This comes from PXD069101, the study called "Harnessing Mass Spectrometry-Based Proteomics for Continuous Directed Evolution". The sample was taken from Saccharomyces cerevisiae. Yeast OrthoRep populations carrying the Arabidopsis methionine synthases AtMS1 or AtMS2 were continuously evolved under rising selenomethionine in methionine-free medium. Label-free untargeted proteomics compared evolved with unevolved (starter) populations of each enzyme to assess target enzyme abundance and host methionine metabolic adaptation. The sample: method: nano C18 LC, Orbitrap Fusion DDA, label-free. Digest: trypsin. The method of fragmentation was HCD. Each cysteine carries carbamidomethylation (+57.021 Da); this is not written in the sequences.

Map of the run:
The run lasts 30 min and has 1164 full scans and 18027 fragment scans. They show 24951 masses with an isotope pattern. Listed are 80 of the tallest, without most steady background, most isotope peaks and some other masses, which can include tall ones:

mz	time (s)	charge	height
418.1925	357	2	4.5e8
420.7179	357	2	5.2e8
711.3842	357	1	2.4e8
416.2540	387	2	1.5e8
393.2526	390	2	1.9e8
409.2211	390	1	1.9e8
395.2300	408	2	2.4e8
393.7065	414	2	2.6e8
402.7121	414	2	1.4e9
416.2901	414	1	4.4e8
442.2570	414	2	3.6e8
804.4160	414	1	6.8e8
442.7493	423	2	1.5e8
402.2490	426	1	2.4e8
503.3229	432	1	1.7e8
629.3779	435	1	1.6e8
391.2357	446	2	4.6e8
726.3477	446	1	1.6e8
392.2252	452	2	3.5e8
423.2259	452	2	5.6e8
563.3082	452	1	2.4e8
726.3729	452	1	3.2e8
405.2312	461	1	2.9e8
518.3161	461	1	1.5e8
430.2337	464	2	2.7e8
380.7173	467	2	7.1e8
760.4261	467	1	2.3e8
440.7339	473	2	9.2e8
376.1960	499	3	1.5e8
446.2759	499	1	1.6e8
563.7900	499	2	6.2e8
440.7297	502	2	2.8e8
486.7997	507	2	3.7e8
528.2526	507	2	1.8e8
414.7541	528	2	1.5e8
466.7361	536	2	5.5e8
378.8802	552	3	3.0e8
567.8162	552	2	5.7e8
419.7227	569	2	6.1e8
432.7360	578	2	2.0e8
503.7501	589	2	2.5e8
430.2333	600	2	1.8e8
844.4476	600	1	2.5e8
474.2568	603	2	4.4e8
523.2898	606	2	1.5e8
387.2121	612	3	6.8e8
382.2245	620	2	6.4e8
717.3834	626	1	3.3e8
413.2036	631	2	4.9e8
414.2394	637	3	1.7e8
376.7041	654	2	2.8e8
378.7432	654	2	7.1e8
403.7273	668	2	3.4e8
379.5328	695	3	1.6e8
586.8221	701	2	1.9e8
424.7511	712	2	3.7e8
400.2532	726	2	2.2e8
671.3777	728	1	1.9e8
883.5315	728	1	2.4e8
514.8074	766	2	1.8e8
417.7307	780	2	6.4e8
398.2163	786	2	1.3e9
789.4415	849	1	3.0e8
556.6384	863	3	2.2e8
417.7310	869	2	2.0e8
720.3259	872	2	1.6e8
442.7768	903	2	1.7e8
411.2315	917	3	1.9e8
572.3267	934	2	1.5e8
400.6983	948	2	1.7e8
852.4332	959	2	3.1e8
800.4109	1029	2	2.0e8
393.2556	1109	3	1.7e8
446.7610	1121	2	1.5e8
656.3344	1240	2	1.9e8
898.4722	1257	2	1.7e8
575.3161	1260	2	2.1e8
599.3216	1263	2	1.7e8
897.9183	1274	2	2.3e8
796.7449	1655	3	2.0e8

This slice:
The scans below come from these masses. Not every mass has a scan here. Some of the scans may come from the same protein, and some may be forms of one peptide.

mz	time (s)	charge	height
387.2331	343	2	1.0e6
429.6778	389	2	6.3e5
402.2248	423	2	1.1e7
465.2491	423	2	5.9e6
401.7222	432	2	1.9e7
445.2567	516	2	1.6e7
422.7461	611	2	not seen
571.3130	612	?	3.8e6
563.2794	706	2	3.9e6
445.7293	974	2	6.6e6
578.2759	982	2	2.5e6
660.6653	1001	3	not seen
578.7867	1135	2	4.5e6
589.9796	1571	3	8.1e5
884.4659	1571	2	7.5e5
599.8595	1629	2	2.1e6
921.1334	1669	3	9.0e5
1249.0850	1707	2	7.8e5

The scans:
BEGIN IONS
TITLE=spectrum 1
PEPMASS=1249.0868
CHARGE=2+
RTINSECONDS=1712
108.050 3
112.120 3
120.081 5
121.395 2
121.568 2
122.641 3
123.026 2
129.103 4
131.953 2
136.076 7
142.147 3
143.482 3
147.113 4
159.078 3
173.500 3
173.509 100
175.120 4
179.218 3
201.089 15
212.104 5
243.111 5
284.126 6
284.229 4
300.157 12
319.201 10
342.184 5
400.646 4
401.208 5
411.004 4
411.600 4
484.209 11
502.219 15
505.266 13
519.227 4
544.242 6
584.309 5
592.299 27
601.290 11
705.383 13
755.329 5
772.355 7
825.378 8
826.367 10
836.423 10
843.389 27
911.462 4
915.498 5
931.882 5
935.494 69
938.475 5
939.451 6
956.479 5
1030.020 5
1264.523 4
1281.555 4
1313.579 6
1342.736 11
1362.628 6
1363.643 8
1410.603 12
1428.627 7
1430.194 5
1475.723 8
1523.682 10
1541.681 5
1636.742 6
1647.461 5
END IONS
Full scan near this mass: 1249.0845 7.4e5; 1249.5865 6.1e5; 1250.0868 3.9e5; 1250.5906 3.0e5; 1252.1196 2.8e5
Sequence: not identified

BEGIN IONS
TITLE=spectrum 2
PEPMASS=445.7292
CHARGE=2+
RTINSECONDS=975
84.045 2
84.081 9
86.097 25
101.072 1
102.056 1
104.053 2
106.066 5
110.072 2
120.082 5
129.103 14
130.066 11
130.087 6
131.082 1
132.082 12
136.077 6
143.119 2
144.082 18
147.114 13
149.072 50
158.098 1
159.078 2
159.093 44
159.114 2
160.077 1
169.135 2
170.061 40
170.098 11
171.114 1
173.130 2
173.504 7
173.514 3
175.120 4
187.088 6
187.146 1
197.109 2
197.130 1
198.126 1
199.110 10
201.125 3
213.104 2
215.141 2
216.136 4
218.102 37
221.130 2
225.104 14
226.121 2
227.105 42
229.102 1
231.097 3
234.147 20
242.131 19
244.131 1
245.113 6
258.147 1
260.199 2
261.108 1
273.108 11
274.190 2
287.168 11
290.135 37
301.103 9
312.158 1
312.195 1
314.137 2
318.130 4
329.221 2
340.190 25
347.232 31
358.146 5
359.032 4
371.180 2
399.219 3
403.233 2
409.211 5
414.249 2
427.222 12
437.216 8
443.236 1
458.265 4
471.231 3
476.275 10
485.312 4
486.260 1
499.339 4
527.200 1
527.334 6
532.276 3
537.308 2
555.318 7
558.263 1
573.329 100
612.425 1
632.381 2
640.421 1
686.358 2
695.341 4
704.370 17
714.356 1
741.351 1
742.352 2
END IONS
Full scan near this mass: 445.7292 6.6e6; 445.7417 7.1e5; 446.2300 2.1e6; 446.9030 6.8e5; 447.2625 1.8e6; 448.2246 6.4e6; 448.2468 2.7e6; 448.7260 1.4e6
Sequence: WMPELSK [almost certain]
Labelled peaks: 147.114 [y1] | 234.147 [y2] | 347.232 [y3] | 476.275 [y4] | 573.329 [y5] | 287.168 [y5^2] | 704.370 [y6] | 318.130 [b2] | 129.103 [y1-18] | 130.087 [y1-17] | 216.136 [y2-18] | 329.221 [y3-18] | 458.265 [y4-18] | 555.318 [y5-18] | 686.358 [y6-18] | 290.135 [a2] | 437.216 [precursor-17^2] | 173.130 [internal LS-28] | 199.110 [internal PE-28] | 201.125 [internal LS] | 227.105 [internal PE] | 229.102 [internal MP] | 340.190 [internal PEL] | 358.146 [internal MPE] | 427.222 [internal PELS] | 471.231 [internal MPEL] | 84.045 [E-18 immonium] | 84.081 [K-17 immonium] | 86.097 [L/I immonium] | 102.056 [E immonium] | 104.053 [M immonium] | 159.093 [W immonium]

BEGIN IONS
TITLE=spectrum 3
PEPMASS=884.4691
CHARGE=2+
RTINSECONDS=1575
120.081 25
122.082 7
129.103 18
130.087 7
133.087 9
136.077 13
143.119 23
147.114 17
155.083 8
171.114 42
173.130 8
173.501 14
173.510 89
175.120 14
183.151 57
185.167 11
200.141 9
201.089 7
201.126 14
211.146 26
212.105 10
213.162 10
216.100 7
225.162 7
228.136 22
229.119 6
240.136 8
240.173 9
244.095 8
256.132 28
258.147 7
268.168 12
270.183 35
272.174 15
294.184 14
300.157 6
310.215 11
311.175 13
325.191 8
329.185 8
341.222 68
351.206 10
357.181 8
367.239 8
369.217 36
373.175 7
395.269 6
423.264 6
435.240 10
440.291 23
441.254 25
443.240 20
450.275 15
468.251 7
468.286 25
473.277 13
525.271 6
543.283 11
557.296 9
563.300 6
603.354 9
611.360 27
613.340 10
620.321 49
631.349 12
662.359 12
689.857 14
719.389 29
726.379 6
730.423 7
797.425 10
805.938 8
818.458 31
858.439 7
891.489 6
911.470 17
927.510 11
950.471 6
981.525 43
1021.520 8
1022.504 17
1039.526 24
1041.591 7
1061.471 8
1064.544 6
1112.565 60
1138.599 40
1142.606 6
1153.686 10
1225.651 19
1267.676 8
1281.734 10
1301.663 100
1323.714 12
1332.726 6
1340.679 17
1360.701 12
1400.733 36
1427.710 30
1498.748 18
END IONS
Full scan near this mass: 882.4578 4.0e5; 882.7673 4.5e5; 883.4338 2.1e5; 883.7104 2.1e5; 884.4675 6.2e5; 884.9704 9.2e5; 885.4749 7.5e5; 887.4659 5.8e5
Sequence: AVVASDIMYVVGQYPR [almost certain]
Labelled peaks: 175.120 [y1] | 272.174 [y2] | 435.240 [y3] | 563.300 [y4] | 620.321 [y5] | 719.389 [y6] | 818.458 [y7] | 981.525 [y8] | 1112.565 [y9] | 1225.651 [y10] | 1340.679 [y11] | 1427.710 [y12] | 1498.748 [y13] | 171.114 [b2] | 270.183 [b3] | 341.222 [b4] | 543.283 [b6] | 950.471 [b9] | 525.271 [b6-18] | 143.119 [a2] | 240.136 [internal VAS-18] | 258.147 [internal VAS] | 373.175 [internal VASD] | 136.077 [Y immonium]

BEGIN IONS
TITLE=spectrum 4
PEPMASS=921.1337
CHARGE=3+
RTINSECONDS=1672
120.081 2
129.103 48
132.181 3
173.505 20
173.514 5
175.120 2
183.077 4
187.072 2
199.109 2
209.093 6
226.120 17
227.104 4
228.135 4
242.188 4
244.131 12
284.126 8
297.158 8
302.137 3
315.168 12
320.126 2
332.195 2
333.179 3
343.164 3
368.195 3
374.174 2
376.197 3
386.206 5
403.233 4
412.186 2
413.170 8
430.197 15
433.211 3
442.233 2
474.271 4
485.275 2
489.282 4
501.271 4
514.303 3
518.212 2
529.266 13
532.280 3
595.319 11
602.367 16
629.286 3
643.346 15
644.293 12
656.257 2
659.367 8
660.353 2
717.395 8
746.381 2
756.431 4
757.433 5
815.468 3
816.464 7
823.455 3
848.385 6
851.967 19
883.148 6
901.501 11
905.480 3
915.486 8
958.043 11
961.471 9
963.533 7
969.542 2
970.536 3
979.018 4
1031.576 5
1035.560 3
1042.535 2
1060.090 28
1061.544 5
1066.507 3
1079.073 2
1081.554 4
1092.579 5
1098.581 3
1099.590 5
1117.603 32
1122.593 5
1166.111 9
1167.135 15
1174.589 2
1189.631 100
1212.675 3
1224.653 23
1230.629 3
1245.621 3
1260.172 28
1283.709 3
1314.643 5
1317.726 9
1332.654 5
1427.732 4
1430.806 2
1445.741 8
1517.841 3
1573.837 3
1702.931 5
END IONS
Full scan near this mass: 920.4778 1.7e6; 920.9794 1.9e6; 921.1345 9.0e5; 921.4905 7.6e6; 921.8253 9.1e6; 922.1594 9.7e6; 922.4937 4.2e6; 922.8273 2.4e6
Sequence: (+42.01)-SATESSSIFTLSHNSNLQDILAANAK [highly likely]
Labelled peaks: 332.195 [y3] | 403.233 [y4] | 474.271 [y5] | 815.468 [y8] | 905.480 [y17^2] | 979.018 [y18^2] | 1035.560 [y19^2] | 1079.073 [y20^2] | 1122.593 [y21^2] | 1166.111 [y22^2] | 1230.629 [y23^2] | 302.137 [b3] | 518.212 [b5] | 129.103 [y1-18] | 315.168 [y3-17] | 386.206 [y4-17] | 746.381 [y14-17^2] | 183.077 [b2-18] | 284.126 [b3-18] | 413.170 [b4-18] | 120.081 [F immonium]
Another precursor seems to contribute: GEIEEAIENVLPNVEGK [z=2] - 187.072 [b2] | 333.179 [y3] | 629.286 [b6] | 643.346 [y6] | 756.431 [y7] | 969.542 [y9] | 1098.581 [y10]

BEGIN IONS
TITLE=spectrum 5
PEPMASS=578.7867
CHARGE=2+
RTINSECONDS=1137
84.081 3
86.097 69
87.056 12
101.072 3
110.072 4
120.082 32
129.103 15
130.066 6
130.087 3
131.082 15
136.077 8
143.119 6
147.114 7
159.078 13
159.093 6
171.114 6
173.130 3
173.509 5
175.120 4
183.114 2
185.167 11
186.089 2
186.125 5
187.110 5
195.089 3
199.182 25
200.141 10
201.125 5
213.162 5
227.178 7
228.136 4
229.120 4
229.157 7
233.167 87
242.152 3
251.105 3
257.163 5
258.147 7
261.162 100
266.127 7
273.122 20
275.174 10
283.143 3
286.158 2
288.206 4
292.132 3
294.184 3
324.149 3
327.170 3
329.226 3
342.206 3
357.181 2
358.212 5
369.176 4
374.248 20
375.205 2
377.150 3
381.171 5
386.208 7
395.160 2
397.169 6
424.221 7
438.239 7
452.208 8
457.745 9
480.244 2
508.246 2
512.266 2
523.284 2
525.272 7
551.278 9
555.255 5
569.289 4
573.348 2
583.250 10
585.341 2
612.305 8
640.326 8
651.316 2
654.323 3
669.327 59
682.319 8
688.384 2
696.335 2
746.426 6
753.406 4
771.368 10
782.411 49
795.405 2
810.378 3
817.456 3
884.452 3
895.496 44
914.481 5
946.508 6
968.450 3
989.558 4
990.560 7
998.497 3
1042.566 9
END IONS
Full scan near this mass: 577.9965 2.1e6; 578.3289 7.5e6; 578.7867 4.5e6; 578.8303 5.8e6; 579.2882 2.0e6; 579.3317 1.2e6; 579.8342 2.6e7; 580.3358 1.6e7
Sequence: SANLMAGHWVA [almost certain]
Labelled peaks: 375.205 [y3] | 512.266 [y4] | 569.289 [y5] | 640.326 [y6] | 771.368 [y7] | 884.452 [y8] | 998.497 [y9] | 159.078 [b2] | 273.122 [b3] | 386.208 [b4] | 968.450 [b9] | 171.114 [y2-18] | 131.082 [a2] | 358.212 [a4] | 86.097 [L/I immonium] | 87.056 [N immonium] | 110.072 [H immonium] | 159.093 [W immonium]

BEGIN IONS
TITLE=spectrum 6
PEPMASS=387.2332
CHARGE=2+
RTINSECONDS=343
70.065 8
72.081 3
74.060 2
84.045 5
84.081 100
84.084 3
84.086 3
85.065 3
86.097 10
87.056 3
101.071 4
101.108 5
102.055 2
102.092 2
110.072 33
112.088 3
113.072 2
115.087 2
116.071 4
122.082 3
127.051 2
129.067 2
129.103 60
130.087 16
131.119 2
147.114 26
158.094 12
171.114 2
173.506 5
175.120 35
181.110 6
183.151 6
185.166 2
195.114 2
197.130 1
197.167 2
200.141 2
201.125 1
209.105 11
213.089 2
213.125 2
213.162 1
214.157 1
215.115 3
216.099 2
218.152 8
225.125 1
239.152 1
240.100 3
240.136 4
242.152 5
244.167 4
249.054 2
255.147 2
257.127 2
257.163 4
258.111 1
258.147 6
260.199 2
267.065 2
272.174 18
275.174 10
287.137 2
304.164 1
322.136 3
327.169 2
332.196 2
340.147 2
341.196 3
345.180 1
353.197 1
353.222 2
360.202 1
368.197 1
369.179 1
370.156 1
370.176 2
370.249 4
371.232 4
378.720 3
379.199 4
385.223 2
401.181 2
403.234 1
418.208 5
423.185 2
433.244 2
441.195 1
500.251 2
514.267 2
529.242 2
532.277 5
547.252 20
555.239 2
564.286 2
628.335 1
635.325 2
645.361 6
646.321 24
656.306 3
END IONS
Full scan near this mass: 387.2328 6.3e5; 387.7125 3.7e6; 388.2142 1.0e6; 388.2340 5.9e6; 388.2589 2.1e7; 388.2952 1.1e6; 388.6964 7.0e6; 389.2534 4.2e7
Sequence: KAADAGLK [more likely than not]
Labelled peaks: 147.114 [y1] | 260.199 [y2] | 645.361 [y7] | 200.141 [b2] | 514.267 [b6] | 129.103 [y1-18] | 130.087 [y1-17] | 370.249 [y4-18] | 371.232 [y4-17] | 628.335 [y7-17] | 368.197 [b4-18] | 369.179 [b4-17] | 101.108 [a1] | 378.720 [precursor-17^2] | 84.081 [K-17 immonium] | 86.097 [L/I immonium]
Another precursor seems to contribute: HAMTNAK [z=2] - 209.105 [b2] | 218.152 [y2] | 332.196 [y3] | 340.147 [b3] | 433.244 [y4] | 441.195 [b4] | 555.239 [b5] | 564.286 [y5] | 635.325 [y6]

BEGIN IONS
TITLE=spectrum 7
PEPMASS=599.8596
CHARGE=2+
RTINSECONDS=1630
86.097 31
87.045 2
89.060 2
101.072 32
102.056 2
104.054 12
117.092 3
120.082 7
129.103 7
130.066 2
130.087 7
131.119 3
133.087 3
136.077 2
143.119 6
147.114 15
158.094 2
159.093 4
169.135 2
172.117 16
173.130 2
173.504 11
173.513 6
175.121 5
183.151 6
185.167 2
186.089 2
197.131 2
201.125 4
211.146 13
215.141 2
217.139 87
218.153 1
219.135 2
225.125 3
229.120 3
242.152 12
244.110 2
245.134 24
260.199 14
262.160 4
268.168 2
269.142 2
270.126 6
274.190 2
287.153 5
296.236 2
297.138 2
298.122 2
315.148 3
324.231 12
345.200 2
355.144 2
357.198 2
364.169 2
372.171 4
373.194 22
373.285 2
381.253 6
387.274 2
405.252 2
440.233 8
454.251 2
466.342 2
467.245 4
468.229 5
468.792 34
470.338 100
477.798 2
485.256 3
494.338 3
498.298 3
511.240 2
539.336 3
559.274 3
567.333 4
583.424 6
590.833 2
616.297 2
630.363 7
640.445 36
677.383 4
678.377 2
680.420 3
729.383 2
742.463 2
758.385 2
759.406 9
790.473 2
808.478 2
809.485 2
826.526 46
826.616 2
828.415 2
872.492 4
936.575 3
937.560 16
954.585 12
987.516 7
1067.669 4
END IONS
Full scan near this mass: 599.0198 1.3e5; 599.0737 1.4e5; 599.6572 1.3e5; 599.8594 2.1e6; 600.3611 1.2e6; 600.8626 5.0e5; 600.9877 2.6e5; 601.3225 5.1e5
Sequence: MLQWGIPLIK [almost certain]
Labelled peaks: 147.114 [y1] | 260.199 [y2] | 373.285 [y3] | 470.338 [y4] | 583.424 [y5] | 640.445 [y6] | 826.526 [y7] | 954.585 [y8] | 477.798 [y8^2] | 1067.669 [y9] | 245.134 [b2] | 373.194 [b3] | 559.274 [b4] | 616.297 [b5] | 729.383 [b6] | 129.103 [y1-18] | 130.087 [y1-17] | 405.252 [y7-17^2] | 937.560 [y8-17] | 217.139 [a2] | 345.200 [a3] | 183.151 [internal IP-28] | 211.146 [internal IP] | 242.152 [internal LQ] | 244.110 [internal WG] | 268.168 [internal GIP] | 287.153 [internal QW-28] | 315.148 [internal QW] | 324.231 [internal IPL] | 357.198 [internal WGI] | 372.171 [internal QWG] | 381.253 [internal GIPL] | 454.251 [internal WGIP] | 485.256 [internal LQWG] | 86.097 [L/I immonium] | 101.072 [Q immonium] | 104.054 [M immonium] | 159.093 [W immonium]

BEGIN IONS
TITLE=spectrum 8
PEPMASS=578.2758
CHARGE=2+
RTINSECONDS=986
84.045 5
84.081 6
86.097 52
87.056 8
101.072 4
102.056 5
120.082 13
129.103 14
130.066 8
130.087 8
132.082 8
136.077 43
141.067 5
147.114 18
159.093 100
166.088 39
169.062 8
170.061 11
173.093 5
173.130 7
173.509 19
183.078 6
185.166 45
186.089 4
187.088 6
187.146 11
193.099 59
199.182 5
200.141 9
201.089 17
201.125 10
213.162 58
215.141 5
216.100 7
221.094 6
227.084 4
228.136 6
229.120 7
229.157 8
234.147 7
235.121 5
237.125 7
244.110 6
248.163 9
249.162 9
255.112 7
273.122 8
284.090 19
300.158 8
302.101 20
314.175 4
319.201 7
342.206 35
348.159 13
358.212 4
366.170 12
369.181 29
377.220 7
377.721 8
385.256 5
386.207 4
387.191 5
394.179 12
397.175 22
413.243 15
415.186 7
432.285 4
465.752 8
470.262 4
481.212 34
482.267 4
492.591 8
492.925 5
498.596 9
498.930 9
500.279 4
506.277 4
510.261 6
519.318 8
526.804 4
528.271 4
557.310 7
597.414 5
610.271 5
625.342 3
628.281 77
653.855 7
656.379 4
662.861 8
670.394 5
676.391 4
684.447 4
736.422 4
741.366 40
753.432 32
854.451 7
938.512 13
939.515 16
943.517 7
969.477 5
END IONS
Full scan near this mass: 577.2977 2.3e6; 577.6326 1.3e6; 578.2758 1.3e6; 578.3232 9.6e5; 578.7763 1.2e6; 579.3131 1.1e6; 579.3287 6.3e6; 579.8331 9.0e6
Sequence: EGDLLFSCSK [almost certain]
Labelled peaks: 147.114 [y1] | 234.147 [y2] | 394.179 [y3] | 481.212 [y4] | 628.281 [y5] | 741.366 [y6] | 854.451 [y7] | 969.477 [y8] | 302.101 [b3] | 415.186 [b4] | 528.271 [b5] | 129.103 [y1-18] | 130.087 [y1-17] | 610.271 [y5-18] | 169.062 [b2-18] | 284.090 [b3-18] | 397.175 [b4-18] | 510.261 [b5-18] | 102.056 [a1] | 387.191 [a4] | 500.279 [a5] | 342.206 [internal DLL] | 84.045 [E-18 immonium] | 84.081 [K-17 immonium] | 86.097 [L/I immonium] | 120.082 [F immonium]

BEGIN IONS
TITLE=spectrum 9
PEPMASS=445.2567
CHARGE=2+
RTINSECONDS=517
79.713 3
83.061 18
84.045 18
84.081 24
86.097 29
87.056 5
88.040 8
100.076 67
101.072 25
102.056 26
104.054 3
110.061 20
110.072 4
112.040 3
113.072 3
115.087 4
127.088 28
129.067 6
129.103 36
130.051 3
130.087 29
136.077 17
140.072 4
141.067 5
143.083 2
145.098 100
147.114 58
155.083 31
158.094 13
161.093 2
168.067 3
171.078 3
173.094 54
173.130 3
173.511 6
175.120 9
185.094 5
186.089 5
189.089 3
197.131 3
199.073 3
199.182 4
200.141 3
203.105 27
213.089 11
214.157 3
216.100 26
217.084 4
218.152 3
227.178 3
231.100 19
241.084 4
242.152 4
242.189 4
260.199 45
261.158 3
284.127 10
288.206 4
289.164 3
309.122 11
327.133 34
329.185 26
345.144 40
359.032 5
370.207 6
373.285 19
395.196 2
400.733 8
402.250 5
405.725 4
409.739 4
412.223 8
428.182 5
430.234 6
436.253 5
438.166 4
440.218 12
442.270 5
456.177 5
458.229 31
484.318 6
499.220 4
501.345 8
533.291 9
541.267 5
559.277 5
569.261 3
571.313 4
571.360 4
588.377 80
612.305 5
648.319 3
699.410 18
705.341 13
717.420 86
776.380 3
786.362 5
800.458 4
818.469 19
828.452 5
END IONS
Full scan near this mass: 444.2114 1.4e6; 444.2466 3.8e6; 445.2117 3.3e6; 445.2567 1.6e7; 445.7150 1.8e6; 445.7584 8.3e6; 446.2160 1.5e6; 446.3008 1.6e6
Sequence: ATESQIIK [almost certain]
Labelled peaks: 147.114 [y1] | 260.199 [y2] | 373.285 [y3] | 501.345 [y4] | 588.377 [y5] | 717.420 [y6] | 818.469 [y7] | 409.739 [y7^2] | 173.094 [b2] | 129.103 [y1-18] | 130.087 [y1-17] | 242.189 [y2-18] | 484.318 [y4-17] | 699.410 [y6-18] | 800.458 [y7-18] | 400.733 [y7-18^2] | 155.083 [b2-18] | 284.127 [b3-18] | 499.220 [b5-18] | 612.305 [b6-18] | 145.098 [a2] | 436.253 [precursor-18^2] | 189.089 [internal ES-28] | 199.073 [internal ES-18] | 199.182 [internal II-28] | 203.105 [internal TE-28] | 213.089 [internal TE-18] | 214.157 [internal QI-28] | 216.100 [internal SQ] | 217.084 [internal ES] | 227.178 [internal II] | 231.100 [internal TE] | 242.152 [internal QI] | 327.133 [internal ESQ-18] | 329.185 [internal SQI] | 345.144 [internal ESQ] | 442.270 [internal SQII] | 458.229 [internal ESQI] | 84.045 [E-18 immonium] | 84.081 [K-17 immonium] | 86.097 [L/I immonium] | 101.072 [Q immonium] | 102.056 [E immonium]

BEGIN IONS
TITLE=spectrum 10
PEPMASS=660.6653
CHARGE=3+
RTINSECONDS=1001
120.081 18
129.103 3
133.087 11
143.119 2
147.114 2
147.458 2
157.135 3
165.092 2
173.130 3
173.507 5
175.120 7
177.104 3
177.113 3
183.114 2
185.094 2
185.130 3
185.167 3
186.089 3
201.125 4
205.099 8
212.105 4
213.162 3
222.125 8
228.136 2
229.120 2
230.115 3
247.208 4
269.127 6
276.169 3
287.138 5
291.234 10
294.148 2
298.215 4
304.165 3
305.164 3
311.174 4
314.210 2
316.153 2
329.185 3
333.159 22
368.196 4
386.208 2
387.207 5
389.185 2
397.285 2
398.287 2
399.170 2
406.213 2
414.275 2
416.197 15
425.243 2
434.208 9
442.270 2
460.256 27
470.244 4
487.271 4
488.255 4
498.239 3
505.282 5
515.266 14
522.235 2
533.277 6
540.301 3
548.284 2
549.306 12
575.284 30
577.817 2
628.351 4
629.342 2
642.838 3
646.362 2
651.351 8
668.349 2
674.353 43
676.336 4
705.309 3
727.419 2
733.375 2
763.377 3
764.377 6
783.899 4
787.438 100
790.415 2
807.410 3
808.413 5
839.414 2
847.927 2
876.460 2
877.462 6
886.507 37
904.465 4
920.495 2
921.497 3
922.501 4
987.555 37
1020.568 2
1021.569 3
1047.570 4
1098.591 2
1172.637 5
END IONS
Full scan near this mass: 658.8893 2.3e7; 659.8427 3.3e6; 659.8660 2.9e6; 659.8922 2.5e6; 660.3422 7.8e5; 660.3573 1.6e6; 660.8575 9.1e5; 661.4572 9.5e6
Sequence: unidentified

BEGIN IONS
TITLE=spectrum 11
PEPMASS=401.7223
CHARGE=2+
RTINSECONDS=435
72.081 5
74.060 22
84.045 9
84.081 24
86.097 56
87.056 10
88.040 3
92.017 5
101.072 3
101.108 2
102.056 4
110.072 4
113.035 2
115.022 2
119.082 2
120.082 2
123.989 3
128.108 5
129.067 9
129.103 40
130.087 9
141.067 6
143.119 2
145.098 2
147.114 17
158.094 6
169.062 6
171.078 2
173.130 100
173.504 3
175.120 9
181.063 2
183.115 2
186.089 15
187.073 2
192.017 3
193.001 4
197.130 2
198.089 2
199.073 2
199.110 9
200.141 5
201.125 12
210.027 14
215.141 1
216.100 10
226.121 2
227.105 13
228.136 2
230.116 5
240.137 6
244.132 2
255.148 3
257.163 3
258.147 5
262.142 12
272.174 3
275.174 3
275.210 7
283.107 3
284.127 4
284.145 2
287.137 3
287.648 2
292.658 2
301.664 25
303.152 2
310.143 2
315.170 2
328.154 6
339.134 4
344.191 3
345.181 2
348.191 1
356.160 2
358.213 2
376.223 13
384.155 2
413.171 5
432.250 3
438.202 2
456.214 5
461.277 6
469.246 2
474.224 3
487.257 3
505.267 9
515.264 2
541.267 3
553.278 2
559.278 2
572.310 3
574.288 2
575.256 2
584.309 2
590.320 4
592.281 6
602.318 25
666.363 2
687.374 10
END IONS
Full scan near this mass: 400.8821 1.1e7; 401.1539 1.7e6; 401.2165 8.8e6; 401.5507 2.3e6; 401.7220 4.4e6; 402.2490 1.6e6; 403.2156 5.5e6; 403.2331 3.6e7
Sequence: SIPETQK [almost certain]
Labelled peaks: 147.114 [y1] | 275.174 [y2] | 376.223 [y3] | 505.267 [y4] | 602.318 [y5] | 301.664 [y5^2] | 201.125 [b2] | 129.103 [y1-18] | 130.087 [y1-17] | 257.163 [y2-18] | 258.147 [y2-17] | 358.213 [y3-18] | 487.257 [y4-18] | 244.132 [y4-18^2] | 584.309 [y5-18] | 292.658 [y5-18^2] | 183.115 [b2-18] | 173.130 [a2] | 199.110 [internal PE-28] | 227.105 [internal PE] | 230.116 [internal TQ] | 310.143 [internal PET-18] | 328.154 [internal PET] | 456.214 [internal PETQ] | 74.060 [T immonium] | 84.045 [E-18 immonium] | 84.081 [K-17 immonium] | 86.097 [L/I immonium] | 101.072 [Q immonium] | 101.108 [K immonium] | 102.056 [E immonium]

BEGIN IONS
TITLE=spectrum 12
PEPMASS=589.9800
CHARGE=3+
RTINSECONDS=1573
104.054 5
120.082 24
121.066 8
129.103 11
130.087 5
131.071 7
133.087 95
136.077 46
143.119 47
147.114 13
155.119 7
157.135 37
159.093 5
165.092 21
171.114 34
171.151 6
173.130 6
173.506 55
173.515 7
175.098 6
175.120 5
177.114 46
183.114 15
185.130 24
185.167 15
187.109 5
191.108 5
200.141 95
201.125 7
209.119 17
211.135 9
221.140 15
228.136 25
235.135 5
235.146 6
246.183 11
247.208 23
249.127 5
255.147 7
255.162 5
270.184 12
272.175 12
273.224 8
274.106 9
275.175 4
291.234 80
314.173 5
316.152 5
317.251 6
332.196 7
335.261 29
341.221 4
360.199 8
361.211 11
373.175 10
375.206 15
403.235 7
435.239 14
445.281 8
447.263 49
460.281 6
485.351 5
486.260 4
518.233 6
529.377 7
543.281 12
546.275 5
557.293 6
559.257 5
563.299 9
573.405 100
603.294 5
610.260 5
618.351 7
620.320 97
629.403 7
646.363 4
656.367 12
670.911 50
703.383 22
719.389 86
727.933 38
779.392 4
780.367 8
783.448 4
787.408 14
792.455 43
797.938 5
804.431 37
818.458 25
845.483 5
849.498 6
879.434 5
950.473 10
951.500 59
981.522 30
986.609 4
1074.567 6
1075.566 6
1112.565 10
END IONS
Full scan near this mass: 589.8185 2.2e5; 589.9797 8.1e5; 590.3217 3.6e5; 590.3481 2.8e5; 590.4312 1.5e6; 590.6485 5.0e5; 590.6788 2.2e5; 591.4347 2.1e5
The same neutral mass as scan 3, at another charge and at about the same time. Shared peaks include scan 3's y2, y3, y4, y5, y6, y7, y8 and y9.
Sequence: AVVASDIMYVVGQYPR [almost certain]
Labelled peaks: 175.120 [y1] | 272.175 [y2] | 435.239 [y3] | 563.299 [y4] | 620.320 [y5] | 719.389 [y6] | 360.199 [y6^2] | 818.458 [y7] | 981.522 [y8] | 1112.565 [y9] | 171.114 [b2] | 270.184 [b3] | 341.221 [b4] | 543.281 [b6] | 656.367 [b7] | 787.408 [b8] | 950.473 [b9] | 255.147 [y2-17] | 546.275 [y4-17] | 603.294 [y5-17] | 143.119 [a2] | 274.106 [internal ASD] | 316.152 [internal SDI] | 373.175 [internal VASD] | 104.054 [M immonium] | 136.077 [Y immonium]

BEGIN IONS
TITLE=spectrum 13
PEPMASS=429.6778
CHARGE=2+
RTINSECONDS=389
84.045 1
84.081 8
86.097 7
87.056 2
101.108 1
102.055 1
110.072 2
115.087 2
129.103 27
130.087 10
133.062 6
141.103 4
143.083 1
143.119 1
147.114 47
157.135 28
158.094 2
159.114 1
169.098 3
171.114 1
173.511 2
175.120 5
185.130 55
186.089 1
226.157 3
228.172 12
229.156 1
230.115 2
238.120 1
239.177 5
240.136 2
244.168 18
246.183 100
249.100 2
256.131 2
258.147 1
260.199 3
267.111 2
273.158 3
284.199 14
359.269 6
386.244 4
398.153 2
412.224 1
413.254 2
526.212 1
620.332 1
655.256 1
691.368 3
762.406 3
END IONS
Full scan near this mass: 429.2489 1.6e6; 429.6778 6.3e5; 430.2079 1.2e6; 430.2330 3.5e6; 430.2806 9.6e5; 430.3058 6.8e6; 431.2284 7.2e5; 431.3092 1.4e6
Sequence: EHMQEAN [highly likely]
Labelled peaks: 133.062 [y1] | 267.111 [b2] | 398.153 [b3] | 526.212 [b4] | 655.256 [b5] | 186.089 [y2-18] | 249.100 [b2-18] | 102.055 [a1] | 84.045 [E-18 immonium] | 87.056 [N immonium] | 110.072 [H immonium]

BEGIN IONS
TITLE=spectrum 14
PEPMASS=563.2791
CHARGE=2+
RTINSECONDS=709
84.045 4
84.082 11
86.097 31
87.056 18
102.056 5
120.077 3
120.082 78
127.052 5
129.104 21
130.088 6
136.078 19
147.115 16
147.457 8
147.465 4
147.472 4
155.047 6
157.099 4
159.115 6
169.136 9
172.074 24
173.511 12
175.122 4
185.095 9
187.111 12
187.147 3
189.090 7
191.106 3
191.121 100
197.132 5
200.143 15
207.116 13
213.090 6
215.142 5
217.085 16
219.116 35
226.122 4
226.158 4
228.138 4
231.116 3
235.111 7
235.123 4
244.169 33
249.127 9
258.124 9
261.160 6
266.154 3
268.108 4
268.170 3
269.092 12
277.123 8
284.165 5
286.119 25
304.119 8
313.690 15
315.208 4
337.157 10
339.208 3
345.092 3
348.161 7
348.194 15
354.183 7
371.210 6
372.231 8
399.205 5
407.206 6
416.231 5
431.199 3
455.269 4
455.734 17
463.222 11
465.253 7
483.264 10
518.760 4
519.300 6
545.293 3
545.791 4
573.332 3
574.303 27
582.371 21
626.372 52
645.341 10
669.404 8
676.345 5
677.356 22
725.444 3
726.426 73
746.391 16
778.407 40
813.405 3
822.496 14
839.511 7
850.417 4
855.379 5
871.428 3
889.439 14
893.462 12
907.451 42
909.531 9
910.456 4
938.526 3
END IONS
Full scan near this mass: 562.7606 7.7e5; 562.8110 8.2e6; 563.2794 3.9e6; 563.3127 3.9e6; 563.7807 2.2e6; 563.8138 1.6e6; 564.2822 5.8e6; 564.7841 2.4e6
Sequence: AFETLTDSNK [almost certain]
Labelled peaks: 147.115 [y1] | 261.160 [y2] | 348.194 [y3] | 463.222 [y4] | 677.356 [y6] | 778.407 [y7] | 907.451 [y8] | 219.116 [b2] | 348.161 [b3] | 129.104 [y1-18] | 130.088 [y1-17] | 889.439 [y8-18] | 518.760 [y9-18^2] | 431.199 [b4-18] | 191.121 [a2] | 304.119 [internal TDS] | 84.045 [E-18 immonium] | 84.082 [K-17 immonium] | 86.097 [L/I immonium] | 87.056 [N immonium] | 102.056 [E immonium] | 120.082 [F immonium]

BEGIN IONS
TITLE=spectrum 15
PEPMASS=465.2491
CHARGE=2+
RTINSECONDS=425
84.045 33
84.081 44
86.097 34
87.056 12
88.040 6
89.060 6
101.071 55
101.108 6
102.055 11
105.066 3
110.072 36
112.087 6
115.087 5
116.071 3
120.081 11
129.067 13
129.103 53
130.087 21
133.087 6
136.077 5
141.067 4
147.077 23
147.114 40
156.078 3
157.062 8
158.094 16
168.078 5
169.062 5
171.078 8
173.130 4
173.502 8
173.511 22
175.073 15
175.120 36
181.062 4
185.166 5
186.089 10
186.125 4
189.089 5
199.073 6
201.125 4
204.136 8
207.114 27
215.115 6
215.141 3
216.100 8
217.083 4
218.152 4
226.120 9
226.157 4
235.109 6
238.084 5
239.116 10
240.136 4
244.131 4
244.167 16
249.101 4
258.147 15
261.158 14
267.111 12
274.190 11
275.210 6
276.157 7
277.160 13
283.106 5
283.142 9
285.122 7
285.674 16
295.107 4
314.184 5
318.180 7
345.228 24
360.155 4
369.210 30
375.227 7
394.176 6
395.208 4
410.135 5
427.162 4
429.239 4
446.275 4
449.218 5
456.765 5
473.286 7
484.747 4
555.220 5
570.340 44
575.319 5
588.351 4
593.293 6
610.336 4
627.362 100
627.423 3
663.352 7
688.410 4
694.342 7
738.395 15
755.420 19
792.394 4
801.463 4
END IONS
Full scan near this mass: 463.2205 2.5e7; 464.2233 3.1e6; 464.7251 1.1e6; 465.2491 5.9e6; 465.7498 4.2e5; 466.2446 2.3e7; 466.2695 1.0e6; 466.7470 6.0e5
Sequence: SSQGPQAVR [almost certain]
Labelled peaks: 175.120 [y1] | 274.190 [y2] | 345.228 [y3] | 473.286 [y4] | 570.340 [y5] | 285.674 [y5^2] | 627.362 [y6] | 314.184 [y6^2] | 755.420 [y7] | 175.073 [b2] | 360.155 [b4] | 158.094 [y1-17] | 277.160 [y5-17^2] | 610.336 [y6-17] | 738.395 [y7-17] | 157.062 [b2-18] | 285.122 [b3-18] | 147.077 [a2] | 283.142 [internal QGP] | 84.045 [Q-17 immonium] | 101.071 [Q immonium] | 112.087 [R-17 immonium]

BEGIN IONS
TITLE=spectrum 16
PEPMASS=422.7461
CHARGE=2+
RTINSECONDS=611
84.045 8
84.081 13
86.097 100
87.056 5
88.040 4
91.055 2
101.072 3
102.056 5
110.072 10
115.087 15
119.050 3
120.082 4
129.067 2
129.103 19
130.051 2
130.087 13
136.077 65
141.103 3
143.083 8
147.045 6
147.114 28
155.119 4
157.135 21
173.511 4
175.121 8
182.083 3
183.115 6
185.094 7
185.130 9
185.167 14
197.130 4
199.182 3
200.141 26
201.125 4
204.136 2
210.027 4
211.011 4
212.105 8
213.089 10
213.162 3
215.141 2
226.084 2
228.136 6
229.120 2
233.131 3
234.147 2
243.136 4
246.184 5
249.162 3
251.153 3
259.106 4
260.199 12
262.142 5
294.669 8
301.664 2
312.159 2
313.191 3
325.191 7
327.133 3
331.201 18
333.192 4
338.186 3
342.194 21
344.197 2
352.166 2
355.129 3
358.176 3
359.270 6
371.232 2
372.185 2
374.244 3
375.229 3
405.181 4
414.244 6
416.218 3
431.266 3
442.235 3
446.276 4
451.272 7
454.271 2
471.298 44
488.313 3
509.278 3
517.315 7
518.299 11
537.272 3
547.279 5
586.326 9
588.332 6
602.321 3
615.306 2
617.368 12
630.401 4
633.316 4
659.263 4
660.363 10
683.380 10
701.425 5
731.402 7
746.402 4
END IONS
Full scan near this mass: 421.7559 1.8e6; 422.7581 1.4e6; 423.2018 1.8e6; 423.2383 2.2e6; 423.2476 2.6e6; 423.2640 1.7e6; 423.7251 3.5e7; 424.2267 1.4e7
Sequence: LALSEPSK [almost certain]
Labelled peaks: 147.114 [y1] | 234.147 [y2] | 331.201 [y3] | 547.279 [y5] | 660.363 [y6] | 731.402 [y7] | 185.130 [b2] | 129.103 [y1-18] | 130.087 [y1-17] | 313.191 [y3-18] | 442.235 [y4-18] | 157.135 [a2] | 84.045 [E-18 immonium] | 84.081 [K-17 immonium] | 86.097 [L/I immonium] | 102.056 [E immonium]
Another precursor seems to contribute: YPDPNIK [z=2] - 260.199 [y2] | 374.244 [y3] | 471.298 [y4] | 586.326 [y5] | 683.380 [y6]

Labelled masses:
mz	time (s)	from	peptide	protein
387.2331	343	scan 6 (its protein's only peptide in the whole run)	KAADAGLK (uncertain)	NAM7, if the peptide is right (rests on one peptide)
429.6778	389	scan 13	EHMQEAN	TIF34
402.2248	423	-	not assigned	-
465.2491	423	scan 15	SSQGPQAVR	GCV3
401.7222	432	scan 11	SIPETQK	ADH1 (or a close relative)
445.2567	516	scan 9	ATESQIIK	ZUO1
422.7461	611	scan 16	LALSEPSK	GSH2
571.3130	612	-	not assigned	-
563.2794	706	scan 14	AFETLTDSNK	ZUO1
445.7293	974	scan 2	WMPELSK	NDE1
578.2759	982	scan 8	EGDLLFSCSK	TIF34
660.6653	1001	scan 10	not assigned	-
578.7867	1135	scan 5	SANLMAGHWVA	ADH1
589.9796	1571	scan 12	AVVASDIMYVVGQYPR	CRM1
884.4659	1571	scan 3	AVVASDIMYVVGQYPR	CRM1
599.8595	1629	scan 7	MLQWGIPLIK	FAS1
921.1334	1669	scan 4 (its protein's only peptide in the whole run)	(+42.01)-SATESSSIFTLSHNSNLQDILAANAK	NCE103 (rests on one peptide)
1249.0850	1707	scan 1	not assigned	-

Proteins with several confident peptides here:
- Scans 5 and 11: 2 peptides of Alcohol dehydrogenase 1 (ADH1, P00330). These scans cover residues 2-8 and 165-175 of its 348 residues. 1 of the peptides could also come from a close relative.
- Scans 8 and 13: 2 peptides of Eukaryotic translation initiation factor 3 subunit I (TIF34, P40217). These scans cover residues 21-30 and 341-347 of its 347 residues.
- Scans 9 and 14: 2 peptides of Zuotin (ZUO1, P32527). These scans cover residues 111-118 and 151-160 of its 433 residues.